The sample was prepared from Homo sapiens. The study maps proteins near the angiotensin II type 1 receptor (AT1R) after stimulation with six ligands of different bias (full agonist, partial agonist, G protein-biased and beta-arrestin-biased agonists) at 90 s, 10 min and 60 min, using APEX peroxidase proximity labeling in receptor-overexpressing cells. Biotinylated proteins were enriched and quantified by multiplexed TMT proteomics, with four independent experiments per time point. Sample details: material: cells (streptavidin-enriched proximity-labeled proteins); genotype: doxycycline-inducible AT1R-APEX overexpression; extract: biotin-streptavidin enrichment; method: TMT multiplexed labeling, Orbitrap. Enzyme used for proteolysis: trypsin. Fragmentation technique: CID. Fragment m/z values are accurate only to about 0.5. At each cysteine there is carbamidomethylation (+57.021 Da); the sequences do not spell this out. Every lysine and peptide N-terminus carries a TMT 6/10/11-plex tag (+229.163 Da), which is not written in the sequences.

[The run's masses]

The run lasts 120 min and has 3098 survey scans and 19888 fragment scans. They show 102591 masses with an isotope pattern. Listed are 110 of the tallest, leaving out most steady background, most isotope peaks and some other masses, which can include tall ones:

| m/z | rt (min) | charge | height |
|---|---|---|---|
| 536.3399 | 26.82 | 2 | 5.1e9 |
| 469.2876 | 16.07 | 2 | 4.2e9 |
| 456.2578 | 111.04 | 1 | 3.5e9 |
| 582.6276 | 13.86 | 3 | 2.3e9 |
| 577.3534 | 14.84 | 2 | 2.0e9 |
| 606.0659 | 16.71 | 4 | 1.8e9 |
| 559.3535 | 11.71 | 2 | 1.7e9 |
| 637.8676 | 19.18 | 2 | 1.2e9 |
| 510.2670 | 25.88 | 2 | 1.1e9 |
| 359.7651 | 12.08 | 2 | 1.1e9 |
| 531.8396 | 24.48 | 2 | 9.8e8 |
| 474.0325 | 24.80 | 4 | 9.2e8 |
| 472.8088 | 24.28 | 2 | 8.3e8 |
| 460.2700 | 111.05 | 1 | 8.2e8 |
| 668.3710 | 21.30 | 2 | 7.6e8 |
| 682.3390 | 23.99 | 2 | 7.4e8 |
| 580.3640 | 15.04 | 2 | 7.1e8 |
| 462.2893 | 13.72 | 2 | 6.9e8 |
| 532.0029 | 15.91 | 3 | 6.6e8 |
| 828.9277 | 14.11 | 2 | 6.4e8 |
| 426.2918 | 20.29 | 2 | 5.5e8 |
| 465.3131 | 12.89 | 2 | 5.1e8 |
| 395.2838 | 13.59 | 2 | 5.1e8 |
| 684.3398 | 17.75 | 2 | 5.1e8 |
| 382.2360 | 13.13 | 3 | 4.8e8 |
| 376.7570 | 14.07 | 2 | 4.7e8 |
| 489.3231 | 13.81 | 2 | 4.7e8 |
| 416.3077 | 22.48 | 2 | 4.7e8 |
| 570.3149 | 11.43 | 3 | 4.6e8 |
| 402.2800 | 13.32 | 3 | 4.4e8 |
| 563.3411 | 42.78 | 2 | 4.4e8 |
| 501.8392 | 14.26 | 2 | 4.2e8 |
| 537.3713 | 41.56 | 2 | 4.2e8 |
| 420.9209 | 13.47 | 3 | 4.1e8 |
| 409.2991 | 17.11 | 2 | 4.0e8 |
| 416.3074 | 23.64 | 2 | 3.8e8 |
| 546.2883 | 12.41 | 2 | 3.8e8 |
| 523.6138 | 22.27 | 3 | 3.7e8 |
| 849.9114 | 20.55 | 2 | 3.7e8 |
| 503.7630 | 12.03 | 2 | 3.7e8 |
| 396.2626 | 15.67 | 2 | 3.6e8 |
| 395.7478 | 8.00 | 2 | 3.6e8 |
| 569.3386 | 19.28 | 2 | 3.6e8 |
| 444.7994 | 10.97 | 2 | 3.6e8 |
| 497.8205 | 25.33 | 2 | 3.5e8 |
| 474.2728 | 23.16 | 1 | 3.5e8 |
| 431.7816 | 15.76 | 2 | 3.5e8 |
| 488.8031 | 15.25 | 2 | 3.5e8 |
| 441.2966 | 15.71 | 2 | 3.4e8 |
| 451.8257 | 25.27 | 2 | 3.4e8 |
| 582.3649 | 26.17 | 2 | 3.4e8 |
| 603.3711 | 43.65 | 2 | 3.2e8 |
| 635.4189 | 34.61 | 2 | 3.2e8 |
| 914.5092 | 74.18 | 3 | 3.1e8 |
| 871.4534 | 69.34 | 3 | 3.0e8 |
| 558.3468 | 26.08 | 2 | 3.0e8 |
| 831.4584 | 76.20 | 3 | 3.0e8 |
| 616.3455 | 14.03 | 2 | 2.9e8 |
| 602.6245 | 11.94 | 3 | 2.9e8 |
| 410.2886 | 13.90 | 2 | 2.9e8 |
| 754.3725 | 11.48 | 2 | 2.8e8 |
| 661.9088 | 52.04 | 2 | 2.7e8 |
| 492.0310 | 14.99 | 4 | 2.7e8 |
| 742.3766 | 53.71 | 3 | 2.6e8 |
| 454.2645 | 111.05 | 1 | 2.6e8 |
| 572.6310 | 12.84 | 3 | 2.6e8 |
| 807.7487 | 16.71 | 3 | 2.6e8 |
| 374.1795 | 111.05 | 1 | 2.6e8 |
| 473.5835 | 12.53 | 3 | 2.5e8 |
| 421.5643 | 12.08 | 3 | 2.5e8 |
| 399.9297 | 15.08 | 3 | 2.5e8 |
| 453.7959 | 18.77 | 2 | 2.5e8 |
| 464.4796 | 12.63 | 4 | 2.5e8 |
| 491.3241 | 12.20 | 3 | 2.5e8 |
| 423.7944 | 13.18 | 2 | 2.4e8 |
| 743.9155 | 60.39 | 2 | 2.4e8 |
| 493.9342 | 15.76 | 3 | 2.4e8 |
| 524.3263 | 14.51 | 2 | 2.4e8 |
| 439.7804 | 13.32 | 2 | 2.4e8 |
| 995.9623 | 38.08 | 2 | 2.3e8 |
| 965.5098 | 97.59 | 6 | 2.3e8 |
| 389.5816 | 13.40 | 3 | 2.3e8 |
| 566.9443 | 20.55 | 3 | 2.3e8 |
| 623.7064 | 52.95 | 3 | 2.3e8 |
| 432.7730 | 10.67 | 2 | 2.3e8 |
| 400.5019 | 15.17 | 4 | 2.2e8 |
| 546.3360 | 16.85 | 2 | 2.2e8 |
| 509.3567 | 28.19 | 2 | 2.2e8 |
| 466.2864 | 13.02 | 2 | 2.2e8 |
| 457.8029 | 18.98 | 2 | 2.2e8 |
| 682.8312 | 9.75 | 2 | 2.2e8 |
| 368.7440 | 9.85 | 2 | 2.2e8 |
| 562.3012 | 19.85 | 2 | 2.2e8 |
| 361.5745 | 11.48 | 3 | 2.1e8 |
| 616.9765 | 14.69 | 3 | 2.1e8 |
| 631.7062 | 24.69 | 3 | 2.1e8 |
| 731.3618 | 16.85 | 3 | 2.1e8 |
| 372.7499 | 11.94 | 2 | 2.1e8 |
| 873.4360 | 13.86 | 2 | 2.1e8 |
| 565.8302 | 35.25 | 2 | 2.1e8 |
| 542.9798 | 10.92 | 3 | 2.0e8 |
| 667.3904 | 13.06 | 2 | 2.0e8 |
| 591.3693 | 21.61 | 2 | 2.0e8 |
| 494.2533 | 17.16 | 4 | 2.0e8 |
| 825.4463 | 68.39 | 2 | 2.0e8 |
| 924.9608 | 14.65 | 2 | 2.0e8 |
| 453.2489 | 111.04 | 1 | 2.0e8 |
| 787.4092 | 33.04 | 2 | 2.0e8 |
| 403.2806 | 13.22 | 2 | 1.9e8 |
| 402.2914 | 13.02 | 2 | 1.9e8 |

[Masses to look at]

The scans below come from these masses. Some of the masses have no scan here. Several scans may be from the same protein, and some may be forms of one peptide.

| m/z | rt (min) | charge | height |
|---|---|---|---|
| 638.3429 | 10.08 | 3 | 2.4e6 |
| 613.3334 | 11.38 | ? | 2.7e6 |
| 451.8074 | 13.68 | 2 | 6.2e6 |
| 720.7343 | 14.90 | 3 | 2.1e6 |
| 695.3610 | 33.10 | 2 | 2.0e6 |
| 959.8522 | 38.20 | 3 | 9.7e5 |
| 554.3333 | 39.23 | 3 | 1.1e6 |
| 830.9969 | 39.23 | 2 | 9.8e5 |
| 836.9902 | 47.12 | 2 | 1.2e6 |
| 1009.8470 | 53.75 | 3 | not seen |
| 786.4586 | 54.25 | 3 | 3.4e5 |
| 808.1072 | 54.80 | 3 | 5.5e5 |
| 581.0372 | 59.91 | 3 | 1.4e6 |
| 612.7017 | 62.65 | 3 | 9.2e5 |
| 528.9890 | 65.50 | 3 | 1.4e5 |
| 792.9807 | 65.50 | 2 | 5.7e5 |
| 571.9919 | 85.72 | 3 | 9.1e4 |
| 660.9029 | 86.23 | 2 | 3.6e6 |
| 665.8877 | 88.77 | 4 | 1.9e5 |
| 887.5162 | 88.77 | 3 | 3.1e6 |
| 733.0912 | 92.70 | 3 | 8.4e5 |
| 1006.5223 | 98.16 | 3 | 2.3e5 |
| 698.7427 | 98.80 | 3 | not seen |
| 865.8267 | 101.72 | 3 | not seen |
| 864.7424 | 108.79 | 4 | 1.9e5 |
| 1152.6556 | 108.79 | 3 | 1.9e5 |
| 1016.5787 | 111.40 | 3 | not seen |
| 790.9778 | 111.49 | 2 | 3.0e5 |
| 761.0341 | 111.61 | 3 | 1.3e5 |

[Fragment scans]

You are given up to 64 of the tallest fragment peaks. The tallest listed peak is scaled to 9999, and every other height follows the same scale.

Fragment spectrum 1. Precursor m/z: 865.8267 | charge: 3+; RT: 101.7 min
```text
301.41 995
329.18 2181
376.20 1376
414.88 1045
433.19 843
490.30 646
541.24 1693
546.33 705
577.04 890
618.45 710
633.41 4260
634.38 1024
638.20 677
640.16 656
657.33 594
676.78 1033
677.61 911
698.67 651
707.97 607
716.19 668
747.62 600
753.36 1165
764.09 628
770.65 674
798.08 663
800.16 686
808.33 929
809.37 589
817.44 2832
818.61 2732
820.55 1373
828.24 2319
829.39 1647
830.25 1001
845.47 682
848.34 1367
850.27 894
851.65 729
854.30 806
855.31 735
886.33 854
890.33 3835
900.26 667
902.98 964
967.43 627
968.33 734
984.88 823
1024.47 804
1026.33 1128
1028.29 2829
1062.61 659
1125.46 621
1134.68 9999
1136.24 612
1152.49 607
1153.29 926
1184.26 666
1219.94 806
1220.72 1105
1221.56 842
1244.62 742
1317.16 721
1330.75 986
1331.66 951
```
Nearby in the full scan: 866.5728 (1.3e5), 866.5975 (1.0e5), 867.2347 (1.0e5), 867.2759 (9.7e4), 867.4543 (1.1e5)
Assigned peaks: y1 at 376.20; y2 at 433.19; y3 at 546.33; y6 at 817.44; y9 at 1152.49; y9^2 at 577.04; y10^2 at 633.41; y12^2 at 747.62; y13^2 at 798.08; y14^2 at 848.34; y17^2 at 1028.29; b1 at 329.18; b3 at 541.24; b5 at 753.36; b10 at 1330.75; b14^2 at 890.33; b10 13C at 1331.66
Interpretation: VPDVLFTTIDLPTDATVIGK with a sodium ion in place of a proton (+21.982 Da); the site is not settled
Confidence in the match: 90%

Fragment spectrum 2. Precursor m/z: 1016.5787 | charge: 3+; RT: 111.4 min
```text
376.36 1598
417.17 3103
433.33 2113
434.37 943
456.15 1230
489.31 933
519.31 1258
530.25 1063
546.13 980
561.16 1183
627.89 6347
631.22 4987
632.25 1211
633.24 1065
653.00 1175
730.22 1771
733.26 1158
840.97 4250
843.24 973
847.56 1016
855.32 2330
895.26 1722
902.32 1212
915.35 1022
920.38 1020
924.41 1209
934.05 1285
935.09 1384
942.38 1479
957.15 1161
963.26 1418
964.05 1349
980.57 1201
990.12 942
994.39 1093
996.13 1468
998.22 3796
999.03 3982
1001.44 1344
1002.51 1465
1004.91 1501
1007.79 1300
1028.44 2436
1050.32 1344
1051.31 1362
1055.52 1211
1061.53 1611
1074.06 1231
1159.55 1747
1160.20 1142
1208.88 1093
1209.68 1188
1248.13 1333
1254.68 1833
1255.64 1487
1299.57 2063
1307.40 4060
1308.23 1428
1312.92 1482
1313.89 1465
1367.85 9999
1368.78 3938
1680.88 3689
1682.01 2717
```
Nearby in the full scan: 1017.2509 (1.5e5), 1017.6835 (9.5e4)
Assigned peaks: y3 at 417.17; y4 at 530.25; y5 at 631.22; y6 at 730.22; y7 at 843.24; y9 at 1028.44; y16 at 1680.88; y16^2 at 840.97; b6 at 855.32; b7 at 942.38; b8 at 1055.52; b10 at 1254.68; b10^2 at 627.89; b11 at 1367.85; b21^2 at 1159.55; b18-H2O^2 at 1001.44; b24-H2O^2 at 1307.40; y5 13C at 632.25; b11 13C at 1368.78; y16 13C at 1682.01
Interpretation: LALNDVSLQALPGDVGNLANLVTLELR
Confidence in the match: 99%

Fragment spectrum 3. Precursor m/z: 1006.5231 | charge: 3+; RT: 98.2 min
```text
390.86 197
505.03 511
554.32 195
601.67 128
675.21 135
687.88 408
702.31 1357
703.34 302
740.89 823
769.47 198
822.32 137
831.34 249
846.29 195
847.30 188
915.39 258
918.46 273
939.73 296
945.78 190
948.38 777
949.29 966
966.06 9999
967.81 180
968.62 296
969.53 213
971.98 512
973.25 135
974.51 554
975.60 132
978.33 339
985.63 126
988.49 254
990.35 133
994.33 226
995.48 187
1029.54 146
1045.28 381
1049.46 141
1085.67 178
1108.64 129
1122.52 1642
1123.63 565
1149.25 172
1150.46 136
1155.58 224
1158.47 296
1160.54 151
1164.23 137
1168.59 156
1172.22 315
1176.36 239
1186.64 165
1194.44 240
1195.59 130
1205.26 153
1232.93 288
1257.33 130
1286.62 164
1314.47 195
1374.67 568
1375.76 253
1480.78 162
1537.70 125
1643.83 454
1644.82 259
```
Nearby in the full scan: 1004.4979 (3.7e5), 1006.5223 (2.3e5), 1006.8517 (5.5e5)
Assigned peaks: y4 at 702.31; y5 at 831.34; y6 at 918.46; y10 at 1374.67; y10^2 at 687.88; y11 at 1537.70; y14^2 at 948.38; b7 at 1122.52; b10 at 1480.78; b10^2 at 740.89; b11 at 1643.83; b17^2 at 1158.47; y4 13C at 703.34; b7 13C at 1123.63; y10 13C at 1375.76; b11 13C at 1644.82
Interpretation: FNLNQYLPNFYPLDMSEPQTK
Confidence in the match: 99%

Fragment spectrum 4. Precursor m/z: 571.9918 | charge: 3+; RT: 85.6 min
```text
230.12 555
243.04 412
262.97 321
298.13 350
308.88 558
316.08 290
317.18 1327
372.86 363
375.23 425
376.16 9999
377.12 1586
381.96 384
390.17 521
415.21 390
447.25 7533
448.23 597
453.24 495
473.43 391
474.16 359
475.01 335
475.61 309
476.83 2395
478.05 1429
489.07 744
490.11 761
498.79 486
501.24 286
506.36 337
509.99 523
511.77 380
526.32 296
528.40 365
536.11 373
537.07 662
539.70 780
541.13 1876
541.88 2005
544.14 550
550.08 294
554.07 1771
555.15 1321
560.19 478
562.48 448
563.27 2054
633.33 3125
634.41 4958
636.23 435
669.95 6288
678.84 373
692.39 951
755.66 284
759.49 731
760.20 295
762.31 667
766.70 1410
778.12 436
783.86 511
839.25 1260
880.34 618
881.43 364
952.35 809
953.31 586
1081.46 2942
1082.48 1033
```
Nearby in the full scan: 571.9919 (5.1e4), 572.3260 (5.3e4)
Assigned peaks: y1 at 376.16; y2 at 447.25; y3 at 633.33; y3^2 at 317.18; y4 at 762.31; y6^2 at 511.77; b3 at 563.27; b4 at 692.39; b5 at 839.25; b6 at 952.35; b6^2 at 476.83; b7 at 1081.46; b7^2 at 541.13; b8^2 at 634.41; b9^2 at 669.95; b2-H2O at 474.16; y1 13C at 377.12; y2 13C at 448.23; b6 13C at 953.31; b7 13C at 1082.48
Interpretation: YVAEFLEWAK
Confidence in the match: 99%

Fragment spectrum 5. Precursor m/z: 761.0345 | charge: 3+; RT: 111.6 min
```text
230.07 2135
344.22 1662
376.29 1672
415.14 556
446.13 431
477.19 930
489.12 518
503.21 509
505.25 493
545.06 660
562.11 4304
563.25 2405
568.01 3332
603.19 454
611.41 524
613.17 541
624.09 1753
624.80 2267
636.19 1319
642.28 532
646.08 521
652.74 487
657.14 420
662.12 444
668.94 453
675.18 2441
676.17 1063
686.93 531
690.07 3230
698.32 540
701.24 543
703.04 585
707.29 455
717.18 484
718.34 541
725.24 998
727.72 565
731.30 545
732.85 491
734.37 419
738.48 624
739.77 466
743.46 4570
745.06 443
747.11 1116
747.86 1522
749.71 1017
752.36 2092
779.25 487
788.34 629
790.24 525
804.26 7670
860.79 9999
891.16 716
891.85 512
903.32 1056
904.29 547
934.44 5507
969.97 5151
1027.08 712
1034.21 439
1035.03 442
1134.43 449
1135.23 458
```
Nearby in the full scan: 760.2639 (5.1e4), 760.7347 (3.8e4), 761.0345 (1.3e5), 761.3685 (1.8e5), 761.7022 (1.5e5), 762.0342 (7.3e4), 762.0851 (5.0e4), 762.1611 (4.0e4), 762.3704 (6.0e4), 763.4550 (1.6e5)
Assigned peaks: y2 at 230.07; y3 at 344.22; y4 at 415.14; y5 at 562.11; y6 at 675.18; y7 at 788.34; y8 at 903.32; b2 at 503.21; b5 at 891.16; b7 at 1134.43; b8^2 at 624.09; b9^2 at 690.07; b10^2 at 747.11; b11^2 at 804.26; b12^2 at 860.79; b13^2 at 934.44; b14^2 at 969.97; y6 13C at 676.17; y8 13C at 904.29
Interpretation: CLDCINELMDILFANPN
Confidence in the match: 90%

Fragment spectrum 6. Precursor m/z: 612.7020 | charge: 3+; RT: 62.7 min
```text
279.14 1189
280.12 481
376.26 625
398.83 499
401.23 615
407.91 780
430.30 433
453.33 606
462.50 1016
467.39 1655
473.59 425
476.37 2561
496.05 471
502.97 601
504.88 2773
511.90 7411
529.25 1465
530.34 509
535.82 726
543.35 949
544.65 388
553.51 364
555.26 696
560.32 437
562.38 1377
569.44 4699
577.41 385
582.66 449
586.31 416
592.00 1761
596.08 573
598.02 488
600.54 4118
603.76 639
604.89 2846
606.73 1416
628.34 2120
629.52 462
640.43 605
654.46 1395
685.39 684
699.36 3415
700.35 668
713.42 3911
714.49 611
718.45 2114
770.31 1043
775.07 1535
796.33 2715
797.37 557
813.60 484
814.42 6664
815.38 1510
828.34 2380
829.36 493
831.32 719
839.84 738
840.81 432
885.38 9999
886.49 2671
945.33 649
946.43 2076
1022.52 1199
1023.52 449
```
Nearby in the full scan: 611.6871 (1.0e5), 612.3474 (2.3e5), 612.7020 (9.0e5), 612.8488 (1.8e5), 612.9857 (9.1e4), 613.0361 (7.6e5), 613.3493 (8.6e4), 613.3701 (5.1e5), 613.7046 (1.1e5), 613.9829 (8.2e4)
Assigned peaks: y3 at 401.23; y4 at 529.25; y5 at 628.34; y6 at 699.36; y7 at 828.34; y8 at 885.38; y9 at 1022.52; y9^2 at 511.90; y10^2 at 562.38; b2 at 430.30; b3 at 543.35; b5 at 713.42; b6 at 814.42; b7^2 at 476.37; b8^2 at 504.88; b9^2 at 569.44; b10^2 at 604.89; b11^2 at 654.46; b12^2 at 718.45; b13^2 at 775.07; b14^2 at 831.32; b6-H2O at 796.33; b7-H2O^2 at 467.39; a5 at 685.39; precursor-H2O^3 at 606.73; y4 13C at 530.34; y5 13C at 629.52; y6 13C at 700.35; b5 13C at 714.49; b6-H2O 13C at 797.37; b6 13C at 815.38; y7 13C at 829.36; y8 13C at 886.49; y9 13C at 1023.52
Interpretation: SLLGLTHGEAVQLLR
Confidence in the match: 99%

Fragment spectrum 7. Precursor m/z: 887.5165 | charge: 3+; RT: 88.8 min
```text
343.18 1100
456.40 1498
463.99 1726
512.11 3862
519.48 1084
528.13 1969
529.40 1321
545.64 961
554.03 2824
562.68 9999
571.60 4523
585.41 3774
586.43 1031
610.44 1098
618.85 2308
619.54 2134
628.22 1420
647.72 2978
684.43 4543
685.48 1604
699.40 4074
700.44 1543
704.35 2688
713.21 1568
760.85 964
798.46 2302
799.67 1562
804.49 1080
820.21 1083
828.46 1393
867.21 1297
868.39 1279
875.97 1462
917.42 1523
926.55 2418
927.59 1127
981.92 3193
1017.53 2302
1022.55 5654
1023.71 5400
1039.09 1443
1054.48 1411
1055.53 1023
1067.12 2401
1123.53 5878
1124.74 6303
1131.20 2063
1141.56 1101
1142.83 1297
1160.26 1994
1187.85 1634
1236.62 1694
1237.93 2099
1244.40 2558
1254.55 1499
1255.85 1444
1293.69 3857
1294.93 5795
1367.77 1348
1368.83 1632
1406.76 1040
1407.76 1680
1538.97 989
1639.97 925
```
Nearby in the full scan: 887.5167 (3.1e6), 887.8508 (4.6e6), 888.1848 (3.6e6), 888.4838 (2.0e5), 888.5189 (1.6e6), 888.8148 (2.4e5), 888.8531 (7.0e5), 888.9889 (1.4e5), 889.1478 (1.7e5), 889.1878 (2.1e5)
Relative to scan 6, the neutral mass is about 824.44 Da heavier. Shared peaks include scan 6's y4, y6, y7, y9 and y9^2. Shifted by that mass, divided by the ion's charge: scan 6's b2 to 1254.55 (b9 here), b3 to 1367.77 (b10 here), b8^2 to 917.42 (b15^2 here), b9^2 to 981.92 (b16^2 here), b10^2 to 1017.53 (b17^2 here).
Assigned peaks: y4 at 529.40; y6 at 699.40; y7 at 828.46; y9 at 1022.55; y9^2 at 512.11; y10 at 1123.53; y11^2 at 618.85; y12 at 1293.69; y12^2 at 647.72; y13 at 1406.76; b1 at 343.18; b2 at 456.40; b3 at 585.41; b4 at 684.43; b5 at 798.46; b6 at 926.55; b7 at 1054.48; b8 at 1141.56; b9 at 1254.55; b10 at 1367.77; b11^2 at 713.21; b13^2 at 820.21; b15^2 at 917.42; b16^2 at 981.92; b17^2 at 1017.53; b11-NH3 at 1407.76; y11 or b9-H2O at 1236.62; b3 13C at 586.43; b4 13C at 685.48; y6 13C at 700.44; b6 13C at 927.59; b7 13C at 1055.53
Interpretation: LLEVNQQSLLGLTHGEAVQLLR
Confidence in the match: 99%

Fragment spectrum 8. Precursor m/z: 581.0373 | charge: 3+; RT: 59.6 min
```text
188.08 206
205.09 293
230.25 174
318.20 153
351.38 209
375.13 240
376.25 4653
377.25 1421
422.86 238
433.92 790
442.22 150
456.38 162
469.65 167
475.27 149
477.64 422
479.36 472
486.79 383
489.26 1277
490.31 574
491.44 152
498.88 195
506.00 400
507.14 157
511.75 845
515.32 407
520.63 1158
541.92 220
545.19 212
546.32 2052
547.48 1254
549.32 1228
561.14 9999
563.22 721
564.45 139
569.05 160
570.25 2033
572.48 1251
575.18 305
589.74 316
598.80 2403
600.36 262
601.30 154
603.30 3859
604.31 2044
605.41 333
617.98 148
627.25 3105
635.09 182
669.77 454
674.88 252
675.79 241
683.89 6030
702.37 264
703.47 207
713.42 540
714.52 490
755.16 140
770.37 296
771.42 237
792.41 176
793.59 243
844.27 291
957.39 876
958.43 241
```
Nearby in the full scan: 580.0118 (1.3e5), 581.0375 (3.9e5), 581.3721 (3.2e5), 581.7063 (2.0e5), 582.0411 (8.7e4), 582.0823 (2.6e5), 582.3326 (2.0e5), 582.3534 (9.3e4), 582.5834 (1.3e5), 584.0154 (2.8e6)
Assigned peaks: no assignments
Interpretation: none found

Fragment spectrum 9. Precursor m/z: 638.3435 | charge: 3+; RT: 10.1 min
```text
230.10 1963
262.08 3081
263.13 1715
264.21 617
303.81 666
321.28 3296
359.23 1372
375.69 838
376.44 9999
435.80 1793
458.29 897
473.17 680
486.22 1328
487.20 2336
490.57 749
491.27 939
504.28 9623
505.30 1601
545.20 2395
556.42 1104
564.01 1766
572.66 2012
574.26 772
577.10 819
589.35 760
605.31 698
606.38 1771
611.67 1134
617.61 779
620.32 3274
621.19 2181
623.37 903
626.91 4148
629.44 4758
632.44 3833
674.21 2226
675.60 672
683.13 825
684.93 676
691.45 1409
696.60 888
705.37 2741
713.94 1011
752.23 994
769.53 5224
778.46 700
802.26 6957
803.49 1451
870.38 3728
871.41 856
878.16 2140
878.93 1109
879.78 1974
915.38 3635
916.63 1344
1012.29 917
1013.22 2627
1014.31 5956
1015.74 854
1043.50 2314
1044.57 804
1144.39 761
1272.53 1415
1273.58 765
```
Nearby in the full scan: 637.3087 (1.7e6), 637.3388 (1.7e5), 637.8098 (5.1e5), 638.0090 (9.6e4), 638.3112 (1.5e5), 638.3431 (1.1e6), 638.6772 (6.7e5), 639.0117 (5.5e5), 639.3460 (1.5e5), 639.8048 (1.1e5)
Assigned peaks: y2 at 504.28; y3^2 at 321.28; y5 at 870.38; y5^2 at 435.80; y7^2 at 556.42; y8^2 at 620.32; y9^2 at 684.93; b1 at 359.23; b3 at 545.20; b4 at 674.21; b5 at 802.26; b6 at 915.38; b6^2 at 458.29; b7 at 1043.50; b8 at 1144.39; b8^2 at 572.66; b9 at 1272.53; b10^2 at 705.37; b11^2 at 769.53; y2-H2O at 486.22; y2-NH3 at 487.20; y3-H2O at 623.37; precursor-H2O^3 at 632.44; y2 13C at 505.30; y5 13C at 871.41; b7 13C at 1044.57; b9 13C at 1273.58
Interpretation: EGEEQLQTQHQK
Confidence in the match: 99%

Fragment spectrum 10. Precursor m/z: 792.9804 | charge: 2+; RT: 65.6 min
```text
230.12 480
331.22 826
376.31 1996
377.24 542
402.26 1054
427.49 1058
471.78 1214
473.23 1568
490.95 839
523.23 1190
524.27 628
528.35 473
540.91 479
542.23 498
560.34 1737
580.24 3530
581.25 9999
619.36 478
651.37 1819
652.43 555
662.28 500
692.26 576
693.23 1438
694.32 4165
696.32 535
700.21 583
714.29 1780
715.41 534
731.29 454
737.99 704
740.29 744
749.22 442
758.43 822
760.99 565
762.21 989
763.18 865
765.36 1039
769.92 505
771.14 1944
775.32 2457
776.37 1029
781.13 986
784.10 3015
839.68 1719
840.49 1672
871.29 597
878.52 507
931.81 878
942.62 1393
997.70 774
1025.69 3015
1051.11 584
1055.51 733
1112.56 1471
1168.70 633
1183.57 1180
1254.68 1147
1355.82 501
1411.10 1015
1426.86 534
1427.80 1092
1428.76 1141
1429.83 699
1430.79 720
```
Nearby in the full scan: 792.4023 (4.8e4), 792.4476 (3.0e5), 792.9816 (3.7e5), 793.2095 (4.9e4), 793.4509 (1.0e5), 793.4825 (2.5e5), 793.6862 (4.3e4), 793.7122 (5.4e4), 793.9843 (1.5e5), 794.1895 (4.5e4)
Assigned peaks: y6 at 714.29; y9 at 1025.69; y10 at 1112.56; y11 at 1183.57; y12 at 1254.68; b1 at 331.22; b2 at 402.26; b3 at 473.23; b4 at 560.34; b6 at 758.43; b7 at 871.29; b8 at 942.62; b9 at 1055.51; b10 at 1168.70; y6-H2O at 696.32; b4-H2O at 542.23; b6-H2O at 740.29; precursor-H2O^2 at 784.10; y6 13C at 715.41
Interpretation: TAASPTIALLLER
Confidence in the match: 99%

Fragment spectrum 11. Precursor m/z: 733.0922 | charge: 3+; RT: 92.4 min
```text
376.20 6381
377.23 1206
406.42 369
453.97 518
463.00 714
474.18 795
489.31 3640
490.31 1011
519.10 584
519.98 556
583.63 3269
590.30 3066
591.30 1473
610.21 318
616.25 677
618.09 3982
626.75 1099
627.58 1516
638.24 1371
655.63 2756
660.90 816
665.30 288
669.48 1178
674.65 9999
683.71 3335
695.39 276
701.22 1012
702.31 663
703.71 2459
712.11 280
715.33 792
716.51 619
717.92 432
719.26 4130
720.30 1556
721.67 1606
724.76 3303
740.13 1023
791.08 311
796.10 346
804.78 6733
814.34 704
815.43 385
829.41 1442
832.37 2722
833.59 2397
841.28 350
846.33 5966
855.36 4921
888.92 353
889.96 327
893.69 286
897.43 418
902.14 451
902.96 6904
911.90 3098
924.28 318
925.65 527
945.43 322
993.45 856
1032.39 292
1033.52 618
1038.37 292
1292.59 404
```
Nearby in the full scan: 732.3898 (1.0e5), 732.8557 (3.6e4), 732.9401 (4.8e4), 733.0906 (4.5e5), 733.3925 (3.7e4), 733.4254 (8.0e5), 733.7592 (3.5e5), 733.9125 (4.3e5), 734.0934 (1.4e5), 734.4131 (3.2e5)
Assigned peaks: y1 at 376.20; y2 at 489.31; y3 at 590.30; y4 at 719.26; y5 at 832.37; y6 at 945.43; y7 at 1032.39; b3 at 610.21; b6 at 924.28; b8^2 at 583.63; b9^2 at 626.75; b10^2 at 683.71; b11^2 at 740.13; b12^2 at 804.78; b13^2 at 855.36; b14^2 at 911.90; y4-H2O at 701.22; y1 13C at 377.23; y2 13C at 490.31; y3 13C at 591.30; y4 13C at 720.30
Interpretation: NEHNSILQSLLETLK
Confidence in the match: 99%

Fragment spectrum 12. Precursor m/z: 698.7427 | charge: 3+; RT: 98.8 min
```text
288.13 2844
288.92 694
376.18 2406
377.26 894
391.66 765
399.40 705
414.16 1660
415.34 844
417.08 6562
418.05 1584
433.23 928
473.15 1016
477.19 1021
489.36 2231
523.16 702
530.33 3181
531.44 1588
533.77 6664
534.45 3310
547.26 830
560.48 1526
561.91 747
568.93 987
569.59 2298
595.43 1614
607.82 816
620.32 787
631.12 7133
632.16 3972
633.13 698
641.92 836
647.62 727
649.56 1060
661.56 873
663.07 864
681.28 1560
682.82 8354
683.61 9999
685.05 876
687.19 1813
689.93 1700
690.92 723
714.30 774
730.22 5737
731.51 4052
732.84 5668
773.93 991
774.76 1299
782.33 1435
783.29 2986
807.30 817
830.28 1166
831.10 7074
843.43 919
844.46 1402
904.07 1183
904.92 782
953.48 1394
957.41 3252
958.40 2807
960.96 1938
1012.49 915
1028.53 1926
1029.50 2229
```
Against scan 2, this peptide measures about 953.51 Da lighter. Recurring here: scan 2's y3, y4, y5, y6, y7 and y9. Moved by the same mass, divided by the ion's charge: that scan's b11 to 414.16 (b2 here), b21^2 to 682.82 (b12^2 here).
Assigned peaks: y2 at 288.13; y3 at 417.08; y4 at 530.33; y5 at 631.12; y6 at 730.22; y7 at 843.43; y8 at 957.41; y9 at 1028.53; b2 at 414.16; b6 at 782.33; b6^2 at 391.66; b8 at 953.48; b9^2 at 533.77; b10^2 at 569.59; b12^2 at 682.82; b13^2 at 732.84; b16^2 at 904.07; b14-H2O^2 at 773.93; b14^2 or y15-H2O^2 at 783.29; y3 13C at 418.05
Interpretation: ALPGDVGNLANLVTLELR
Confidence in the match: 99%

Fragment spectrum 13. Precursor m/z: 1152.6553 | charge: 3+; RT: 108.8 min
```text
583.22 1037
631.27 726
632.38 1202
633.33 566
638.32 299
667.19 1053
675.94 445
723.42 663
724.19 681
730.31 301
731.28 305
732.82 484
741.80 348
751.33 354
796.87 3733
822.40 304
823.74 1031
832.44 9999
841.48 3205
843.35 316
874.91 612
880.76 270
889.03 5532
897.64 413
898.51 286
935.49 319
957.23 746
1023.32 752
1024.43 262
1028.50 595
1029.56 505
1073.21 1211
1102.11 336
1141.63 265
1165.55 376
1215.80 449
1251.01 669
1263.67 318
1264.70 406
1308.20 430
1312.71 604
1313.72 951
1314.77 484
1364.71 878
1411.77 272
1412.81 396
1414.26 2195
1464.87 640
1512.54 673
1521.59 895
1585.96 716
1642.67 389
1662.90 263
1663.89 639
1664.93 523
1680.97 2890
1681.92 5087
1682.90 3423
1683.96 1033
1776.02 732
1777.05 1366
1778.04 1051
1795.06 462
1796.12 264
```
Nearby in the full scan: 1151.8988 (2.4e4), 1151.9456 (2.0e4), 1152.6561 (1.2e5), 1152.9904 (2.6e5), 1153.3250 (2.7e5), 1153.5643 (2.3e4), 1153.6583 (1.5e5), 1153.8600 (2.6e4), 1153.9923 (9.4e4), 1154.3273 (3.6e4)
Against scan 2, the neutral mass is about 408.23 Da heavier. The peaks in common include that scan's y5, y6, y7, y9 and y16. Shifted by that mass: that scan's b6 to 1263.67 (b10 here), b10 to 1662.90 (b14 here), b11 to 1776.02 (b15 here).
Assigned peaks: y5 at 631.27; y6 at 730.31; y7 at 843.35; y9 at 1028.50; y10 at 1141.63; y12 at 1312.71; y13 at 1411.77; y16 at 1680.97; y17^2 at 897.64; b4 at 638.32; b5 at 751.33; b6 at 822.40; b7 at 935.49; b9^2 at 583.22; b10 at 1263.67; b10^2 at 632.38; b11^2 at 675.94; b13^2 at 796.87; b14 at 1662.90; b15 at 1776.02; b18^2 at 1023.32; y16-NH3 at 1663.89; y17-NH3 at 1777.05; y16-NH3 13C at 1664.93; y17-NH3 13C at 1778.04
Interpretation: SLAHLALNDVSLQALPGDVGNLANLVTLELR
Confidence in the match: 99%

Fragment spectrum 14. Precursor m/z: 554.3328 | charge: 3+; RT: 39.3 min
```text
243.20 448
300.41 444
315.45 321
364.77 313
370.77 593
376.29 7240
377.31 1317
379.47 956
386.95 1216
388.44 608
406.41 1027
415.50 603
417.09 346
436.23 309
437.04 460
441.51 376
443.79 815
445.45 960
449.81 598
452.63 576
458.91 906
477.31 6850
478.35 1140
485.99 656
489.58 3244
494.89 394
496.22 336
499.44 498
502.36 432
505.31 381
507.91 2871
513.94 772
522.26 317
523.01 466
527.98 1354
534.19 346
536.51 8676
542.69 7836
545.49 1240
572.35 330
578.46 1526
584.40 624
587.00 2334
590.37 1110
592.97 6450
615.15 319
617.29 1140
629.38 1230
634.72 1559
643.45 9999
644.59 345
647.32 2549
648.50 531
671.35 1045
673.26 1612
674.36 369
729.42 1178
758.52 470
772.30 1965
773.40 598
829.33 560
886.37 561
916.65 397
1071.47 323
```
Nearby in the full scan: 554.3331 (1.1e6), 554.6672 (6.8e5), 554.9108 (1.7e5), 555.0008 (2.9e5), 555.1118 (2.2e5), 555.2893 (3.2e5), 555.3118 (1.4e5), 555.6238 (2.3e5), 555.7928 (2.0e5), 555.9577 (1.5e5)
Assigned peaks: y1 at 376.29; y2 at 477.31; y3 at 590.37; y4 at 647.32; y5^2 at 388.44; y6^2 at 445.45; y7^2 at 494.89; b4 at 673.26; b5 at 772.30; b5^2 at 386.95; b6 at 886.37; b6^2 at 443.79; b7^2 at 507.91; b8 at 1071.47; b8^2 at 536.51; b9^2 at 592.97; b10^2 at 643.45; y3-H2O at 572.35; y4-H2O at 629.38; y1 13C at 377.31; y2 13C at 478.35; y4 13C at 648.50; b4 13C at 674.36; b5 13C at 773.40
Interpretation: NVVMVNQGLTK
Confidence in the match: 99%

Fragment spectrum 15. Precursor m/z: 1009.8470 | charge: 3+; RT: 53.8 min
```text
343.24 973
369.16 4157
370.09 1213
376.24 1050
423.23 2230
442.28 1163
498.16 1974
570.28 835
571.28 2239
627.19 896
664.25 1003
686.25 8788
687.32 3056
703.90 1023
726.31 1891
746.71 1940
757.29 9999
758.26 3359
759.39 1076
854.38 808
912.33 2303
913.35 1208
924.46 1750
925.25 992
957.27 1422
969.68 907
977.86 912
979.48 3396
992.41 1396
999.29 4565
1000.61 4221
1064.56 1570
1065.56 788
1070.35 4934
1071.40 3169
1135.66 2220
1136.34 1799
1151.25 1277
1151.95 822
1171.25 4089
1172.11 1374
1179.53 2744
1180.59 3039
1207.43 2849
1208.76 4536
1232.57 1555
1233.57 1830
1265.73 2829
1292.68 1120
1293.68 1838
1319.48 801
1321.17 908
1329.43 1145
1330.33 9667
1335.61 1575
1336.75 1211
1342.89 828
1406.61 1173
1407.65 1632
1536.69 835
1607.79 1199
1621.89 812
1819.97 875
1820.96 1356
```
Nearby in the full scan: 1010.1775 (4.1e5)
Assigned peaks: y3 at 369.16; y4 at 498.16; y5 at 627.19; y6 at 726.31; y8 at 912.33; y9 at 999.29; y10 at 1070.35; y11 at 1207.43; y13 at 1407.65; y14 at 1536.69; y21^2 at 1136.34; y22^2 at 1171.25; y24^2 at 1293.68; y25^2 at 1342.89; b1 at 343.24; b2 at 442.28; b3 at 571.28; b4 at 686.25; b5 at 757.29; b6 at 854.38; b8 at 1064.56; b9 at 1179.53; b10 at 1292.68; b15 at 1820.96; b16^2 at 979.48; b20^2 at 1151.95; b22^2 at 1265.73; b23^2 at 1330.33; y12-NH3 at 1319.48; b23-H2O^2 at 1321.17; y3 13C at 370.09; b4 13C at 687.32; b5 13C at 758.26; y8 13C at 913.35; b8 13C at 1065.56; y10 13C at 1071.40
Interpretation: IVEDAPPIDLQAEAQ[Deamidated]HASGEVEEPPR
Confidence in the match: 40%
Lower-ranked matches: IVEDAPPIDLQAEAQHASGEVEEPPR picked at isotope +1 (30%); IVEDAPPIDLQ[Deamidated]AEAQHASGEVEEPPR (10%)

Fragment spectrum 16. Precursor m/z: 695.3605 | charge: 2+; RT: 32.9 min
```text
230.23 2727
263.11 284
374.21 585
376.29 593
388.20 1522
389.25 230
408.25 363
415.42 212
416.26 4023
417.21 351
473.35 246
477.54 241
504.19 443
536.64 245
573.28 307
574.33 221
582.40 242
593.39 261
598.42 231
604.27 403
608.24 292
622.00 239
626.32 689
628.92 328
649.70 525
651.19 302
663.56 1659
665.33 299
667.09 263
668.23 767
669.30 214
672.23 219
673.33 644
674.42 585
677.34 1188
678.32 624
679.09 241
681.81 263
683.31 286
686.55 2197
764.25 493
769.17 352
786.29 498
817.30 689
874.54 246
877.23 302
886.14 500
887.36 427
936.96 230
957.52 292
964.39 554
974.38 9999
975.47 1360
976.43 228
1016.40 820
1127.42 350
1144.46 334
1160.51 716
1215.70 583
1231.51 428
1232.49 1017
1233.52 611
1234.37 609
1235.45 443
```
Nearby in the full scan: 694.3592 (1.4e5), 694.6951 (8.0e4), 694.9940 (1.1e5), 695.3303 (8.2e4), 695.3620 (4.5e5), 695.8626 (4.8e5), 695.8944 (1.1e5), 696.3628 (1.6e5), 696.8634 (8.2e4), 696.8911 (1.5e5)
Assigned peaks: y3 at 374.21; y5 at 604.27; y6 at 764.25; y8 at 974.38; b1 at 416.26; b3 at 626.32; b4 at 786.29; b6 at 1016.40; b7 at 1144.46; b8 at 1215.70; b7-NH3 at 1127.42; a1 at 388.20; a3 at 598.42; precursor-H2O^2 at 686.55; b1 13C at 417.21; y8 13C at 975.47
Interpretation: WPICTEQAR
Confidence in the match: 99%

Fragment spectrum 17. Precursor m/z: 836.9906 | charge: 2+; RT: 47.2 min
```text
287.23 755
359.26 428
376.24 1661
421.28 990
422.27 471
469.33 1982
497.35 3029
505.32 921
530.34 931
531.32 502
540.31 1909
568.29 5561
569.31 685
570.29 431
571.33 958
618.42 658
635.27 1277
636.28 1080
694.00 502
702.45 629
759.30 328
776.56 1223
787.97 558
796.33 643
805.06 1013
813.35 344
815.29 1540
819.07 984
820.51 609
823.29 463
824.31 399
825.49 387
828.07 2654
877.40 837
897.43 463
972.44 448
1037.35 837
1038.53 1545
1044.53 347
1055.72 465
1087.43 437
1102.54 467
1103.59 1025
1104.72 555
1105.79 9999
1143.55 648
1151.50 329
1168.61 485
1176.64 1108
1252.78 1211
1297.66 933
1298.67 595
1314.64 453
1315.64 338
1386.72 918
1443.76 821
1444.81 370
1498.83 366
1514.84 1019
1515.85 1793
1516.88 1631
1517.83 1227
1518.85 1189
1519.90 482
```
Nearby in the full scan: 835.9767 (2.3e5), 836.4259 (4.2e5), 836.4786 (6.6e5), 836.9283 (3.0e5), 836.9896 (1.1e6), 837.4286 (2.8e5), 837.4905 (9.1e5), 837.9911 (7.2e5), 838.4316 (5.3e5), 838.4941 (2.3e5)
Assigned peaks: y1 at 376.24; y2 at 505.32; y3 at 618.42; y5 at 776.56; y6 at 877.40; y8 at 1105.79; y9 at 1176.64; y11 at 1386.72; y11^2 at 694.00; b1 at 287.23; b3 at 497.35; b4 at 568.29; b6 at 796.33; b7 at 897.43; b9 at 1055.72; b10 at 1168.61; b11 at 1297.66; y1-NH3 at 359.26; y4-NH3 at 702.45; a3 at 469.33; a4 at 540.31; precursor-H2O^2 at 828.07; b4 13C at 569.31; b11 13C at 1298.67
Interpretation: GPLAPMTGTIEK
Confidence in the match: 99%

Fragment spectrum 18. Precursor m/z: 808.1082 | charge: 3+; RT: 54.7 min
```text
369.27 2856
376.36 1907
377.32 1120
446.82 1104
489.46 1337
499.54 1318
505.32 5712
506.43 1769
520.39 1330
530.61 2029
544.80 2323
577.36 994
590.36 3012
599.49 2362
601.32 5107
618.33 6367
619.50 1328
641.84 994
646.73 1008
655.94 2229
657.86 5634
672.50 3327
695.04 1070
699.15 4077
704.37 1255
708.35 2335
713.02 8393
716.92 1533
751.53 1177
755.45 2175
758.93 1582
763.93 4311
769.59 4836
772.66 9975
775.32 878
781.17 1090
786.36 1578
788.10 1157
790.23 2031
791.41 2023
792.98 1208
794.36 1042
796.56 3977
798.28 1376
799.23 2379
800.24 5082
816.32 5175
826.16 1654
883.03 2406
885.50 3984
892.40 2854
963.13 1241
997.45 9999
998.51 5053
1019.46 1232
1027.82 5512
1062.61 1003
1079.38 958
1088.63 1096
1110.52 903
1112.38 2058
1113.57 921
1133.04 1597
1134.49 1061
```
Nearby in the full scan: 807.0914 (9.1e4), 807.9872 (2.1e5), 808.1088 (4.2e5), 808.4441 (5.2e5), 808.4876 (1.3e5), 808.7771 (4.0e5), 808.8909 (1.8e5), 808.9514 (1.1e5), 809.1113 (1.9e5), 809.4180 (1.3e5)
Assigned peaks: y3 at 369.27; y7 at 885.50; y8 at 998.51; y14^2 at 800.24; b7^2 at 520.39; b9^2 at 599.49; b10^2 at 655.94; b11^2 at 713.02; b12^2 at 769.59; b13^2 at 826.16; b14^2 at 883.03; b16^2 at 1027.82; b9-H2O^2 at 590.36
Interpretation: IRPLNSEGTLNLLNCEPPR
Confidence in the match: 99%

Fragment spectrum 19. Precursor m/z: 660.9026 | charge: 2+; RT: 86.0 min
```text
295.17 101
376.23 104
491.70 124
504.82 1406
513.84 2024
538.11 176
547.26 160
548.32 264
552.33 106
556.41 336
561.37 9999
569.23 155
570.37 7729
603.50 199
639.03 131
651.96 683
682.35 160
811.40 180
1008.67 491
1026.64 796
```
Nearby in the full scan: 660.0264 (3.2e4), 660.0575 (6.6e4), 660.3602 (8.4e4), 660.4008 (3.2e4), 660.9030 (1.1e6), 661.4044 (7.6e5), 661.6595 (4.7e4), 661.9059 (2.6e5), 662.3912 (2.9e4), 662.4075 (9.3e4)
Assigned peaks: b4 at 682.35; b5 at 811.40; b7 at 1026.64; b7-H2O at 1008.67; precursor-H2O^2 at 651.96
Interpretation: LIILENTIY
Confidence in the match: 90%

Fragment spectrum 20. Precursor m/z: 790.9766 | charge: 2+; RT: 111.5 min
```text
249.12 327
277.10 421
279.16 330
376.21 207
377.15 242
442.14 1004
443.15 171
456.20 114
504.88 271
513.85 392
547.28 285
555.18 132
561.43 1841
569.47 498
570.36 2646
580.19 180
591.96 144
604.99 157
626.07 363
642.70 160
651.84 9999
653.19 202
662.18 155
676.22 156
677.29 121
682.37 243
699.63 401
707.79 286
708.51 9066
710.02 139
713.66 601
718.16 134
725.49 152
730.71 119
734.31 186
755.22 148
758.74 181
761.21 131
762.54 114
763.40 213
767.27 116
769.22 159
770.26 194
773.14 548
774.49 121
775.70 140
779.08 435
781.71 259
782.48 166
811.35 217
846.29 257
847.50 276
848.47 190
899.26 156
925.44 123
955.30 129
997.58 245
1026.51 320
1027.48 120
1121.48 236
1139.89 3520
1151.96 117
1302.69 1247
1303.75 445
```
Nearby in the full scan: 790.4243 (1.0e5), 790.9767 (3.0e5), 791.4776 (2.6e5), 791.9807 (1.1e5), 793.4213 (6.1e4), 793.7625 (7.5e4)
Relative to scan 19, this peptide measures about 260.15 Da heavier. The peaks in common include scan 19's b4, b5 and b7.
Assigned peaks: y2 at 279.16; y3 at 442.14; b3 at 569.47; b4 at 682.37; b5 at 811.35; b7 at 1026.51; b8 at 1139.89; b9 at 1302.69; y3 13C at 443.15; b7 13C at 1027.48; b9 13C at 1303.75
Interpretation: LIILENTIYLF
Confidence in the match: 99%

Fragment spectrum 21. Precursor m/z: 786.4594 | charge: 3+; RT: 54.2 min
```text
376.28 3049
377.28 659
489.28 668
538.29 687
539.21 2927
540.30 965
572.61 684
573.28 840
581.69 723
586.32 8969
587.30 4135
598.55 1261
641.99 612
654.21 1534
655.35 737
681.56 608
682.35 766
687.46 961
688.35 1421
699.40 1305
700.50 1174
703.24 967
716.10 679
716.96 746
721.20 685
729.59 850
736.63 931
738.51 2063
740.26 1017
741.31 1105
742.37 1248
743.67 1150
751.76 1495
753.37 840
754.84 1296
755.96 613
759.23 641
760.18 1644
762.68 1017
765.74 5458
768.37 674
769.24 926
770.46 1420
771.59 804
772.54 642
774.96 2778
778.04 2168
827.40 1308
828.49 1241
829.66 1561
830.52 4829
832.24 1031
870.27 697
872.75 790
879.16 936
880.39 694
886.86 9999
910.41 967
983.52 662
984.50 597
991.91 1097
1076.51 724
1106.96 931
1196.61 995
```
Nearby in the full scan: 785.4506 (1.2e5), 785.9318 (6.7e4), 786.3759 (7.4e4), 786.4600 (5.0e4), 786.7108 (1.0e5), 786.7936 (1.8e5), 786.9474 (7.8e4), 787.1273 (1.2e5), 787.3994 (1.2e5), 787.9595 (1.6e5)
Assigned peaks: y1 at 376.28; y2 at 489.28; y3 at 586.32; y4 at 699.40; y5 at 827.40; y7 at 983.52; y9^2 at 598.55; y10^2 at 641.99; y12^2 at 740.26; b5 at 721.20; b9^2 at 538.29; b10^2 at 581.69; b14^2 at 765.74; b16^2 at 886.86; b18^2 at 991.91; b5-H2O at 703.24; y1 13C at 377.28; y3 13C at 587.30
Interpretation: GIPHSASPVSPDGVQIPLK
Confidence in the match: 99%

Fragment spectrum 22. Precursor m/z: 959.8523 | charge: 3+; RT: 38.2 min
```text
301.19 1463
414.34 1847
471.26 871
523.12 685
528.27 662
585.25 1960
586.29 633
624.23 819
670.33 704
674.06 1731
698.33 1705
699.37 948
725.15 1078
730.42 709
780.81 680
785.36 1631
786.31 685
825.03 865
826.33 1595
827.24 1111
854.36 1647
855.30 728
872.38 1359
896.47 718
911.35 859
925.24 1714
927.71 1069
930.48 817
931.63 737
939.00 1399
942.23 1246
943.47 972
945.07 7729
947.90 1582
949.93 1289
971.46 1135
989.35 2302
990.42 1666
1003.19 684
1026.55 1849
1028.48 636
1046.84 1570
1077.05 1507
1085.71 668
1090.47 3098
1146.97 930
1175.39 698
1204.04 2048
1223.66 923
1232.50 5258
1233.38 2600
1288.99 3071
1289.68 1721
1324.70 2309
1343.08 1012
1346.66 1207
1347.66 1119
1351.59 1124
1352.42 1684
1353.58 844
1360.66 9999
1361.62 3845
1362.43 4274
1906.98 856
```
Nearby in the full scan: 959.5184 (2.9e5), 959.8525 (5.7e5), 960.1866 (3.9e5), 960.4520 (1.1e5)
Assigned peaks: no assignments
Interpretation: unknown

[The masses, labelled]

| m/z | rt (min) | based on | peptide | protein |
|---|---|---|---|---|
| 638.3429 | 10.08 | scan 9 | EGEEQLQTQHQK | POLR2B |
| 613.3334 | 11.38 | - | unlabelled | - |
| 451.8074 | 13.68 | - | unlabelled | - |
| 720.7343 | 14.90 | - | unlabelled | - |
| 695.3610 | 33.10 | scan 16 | WPICTEQAR | RHBDF2 |
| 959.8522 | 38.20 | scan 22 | unlabelled | - |
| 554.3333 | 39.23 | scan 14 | NVVMVNQGLTK | CCNB1 |
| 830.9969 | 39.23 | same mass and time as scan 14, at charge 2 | NVVMVNQGLTK | CCNB1 |
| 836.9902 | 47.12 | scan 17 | GPLAPMTGTIEK | MCCC1 |
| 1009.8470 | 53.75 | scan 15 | IVEDAPPIDLQAEAQ[Deamidated]HASGEVEEPPR (modification uncertain) | POLR2B |
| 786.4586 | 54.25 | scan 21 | GIPHSASPVSPDGVQIPLK | RHBDF2 |
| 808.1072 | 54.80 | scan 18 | IRPLNSEGTLNLLNCEPPR | CDC42BPB |
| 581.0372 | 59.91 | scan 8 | unlabelled | - |
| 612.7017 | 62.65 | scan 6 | SLLGLTHGEAVQLLR | SCRIB |
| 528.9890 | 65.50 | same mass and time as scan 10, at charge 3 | TAASPTIALLLER | SCRIB |
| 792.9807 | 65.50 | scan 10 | TAASPTIALLLER | SCRIB |
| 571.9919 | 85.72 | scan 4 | YVAEFLEWAK | CDC42BPB |
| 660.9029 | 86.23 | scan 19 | LIILENTIY | MCCC1 |
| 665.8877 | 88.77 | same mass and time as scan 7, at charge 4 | LLEVNQQSLLGLTHGEAVQLLR | SCRIB |
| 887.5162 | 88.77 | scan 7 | LLEVNQQSLLGLTHGEAVQLLR | SCRIB |
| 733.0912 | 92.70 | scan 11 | NEHNSILQSLLETLK | KLC1 |
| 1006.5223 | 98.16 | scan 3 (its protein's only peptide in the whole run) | FNLNQYLPNFYPLDMSEPQTK | FAT1 (rests on one peptide) |
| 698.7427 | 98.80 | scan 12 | ALPGDVGNLANLVTLELR | SCRIB |
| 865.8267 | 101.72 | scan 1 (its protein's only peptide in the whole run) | VPDVLFTTIDLPTDATVIGK + a sodium ion in place of a proton (+21.982 Da) (site open) | C2CD5 (rests on one peptide) |
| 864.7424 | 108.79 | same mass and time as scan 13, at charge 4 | SLAHLALNDVSLQALPGDVGNLANLVTLELR | SCRIB |
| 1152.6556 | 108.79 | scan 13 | SLAHLALNDVSLQALPGDVGNLANLVTLELR | SCRIB |
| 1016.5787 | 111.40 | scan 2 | LALNDVSLQALPGDVGNLANLVTLELR | SCRIB |
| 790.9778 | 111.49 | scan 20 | LIILENTIYLF | MCCC1 |
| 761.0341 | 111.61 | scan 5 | CLDCINELMDILFANPN | EIF3CL (or a close relative) |

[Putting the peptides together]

- Scans 2, 6, 7, 10, 12 and 13: 6 peptides of Protein scribble homolog (SCRIB, Q14160). These scans cover residues 129-159, 936-948 and 1157-1178 of its 1655 residues.
- Scans 4 and 18: 2 peptides of Serine/threonine-protein kinase MRCK beta (CDC42BPB, Q9Y5S2). These scans cover residues 51-60 and 1503-1521 of its 1711 residues.
- Scans 9 and 15: 2 peptides of DNA-directed RNA polymerase II subunit RPB2 (POLR2B, P30876). These scans cover residues 58-83 and 135-146 of its 1174 residues.
- Scans 16 and 21: 2 peptides of Inactive rhomboid protein 2 (RHBDF2, Q6PJF5). These scans cover residues 319-337 and 574-582 of its 856 residues.
- Scans 17, 19 and 20: 3 peptides of Methylcrotonoyl-CoA carboxylase subunit alpha, mitochondrial (MCCC1, Q96RQ3). These scans cover residues 611-621 and 648-659 of its 725 residues.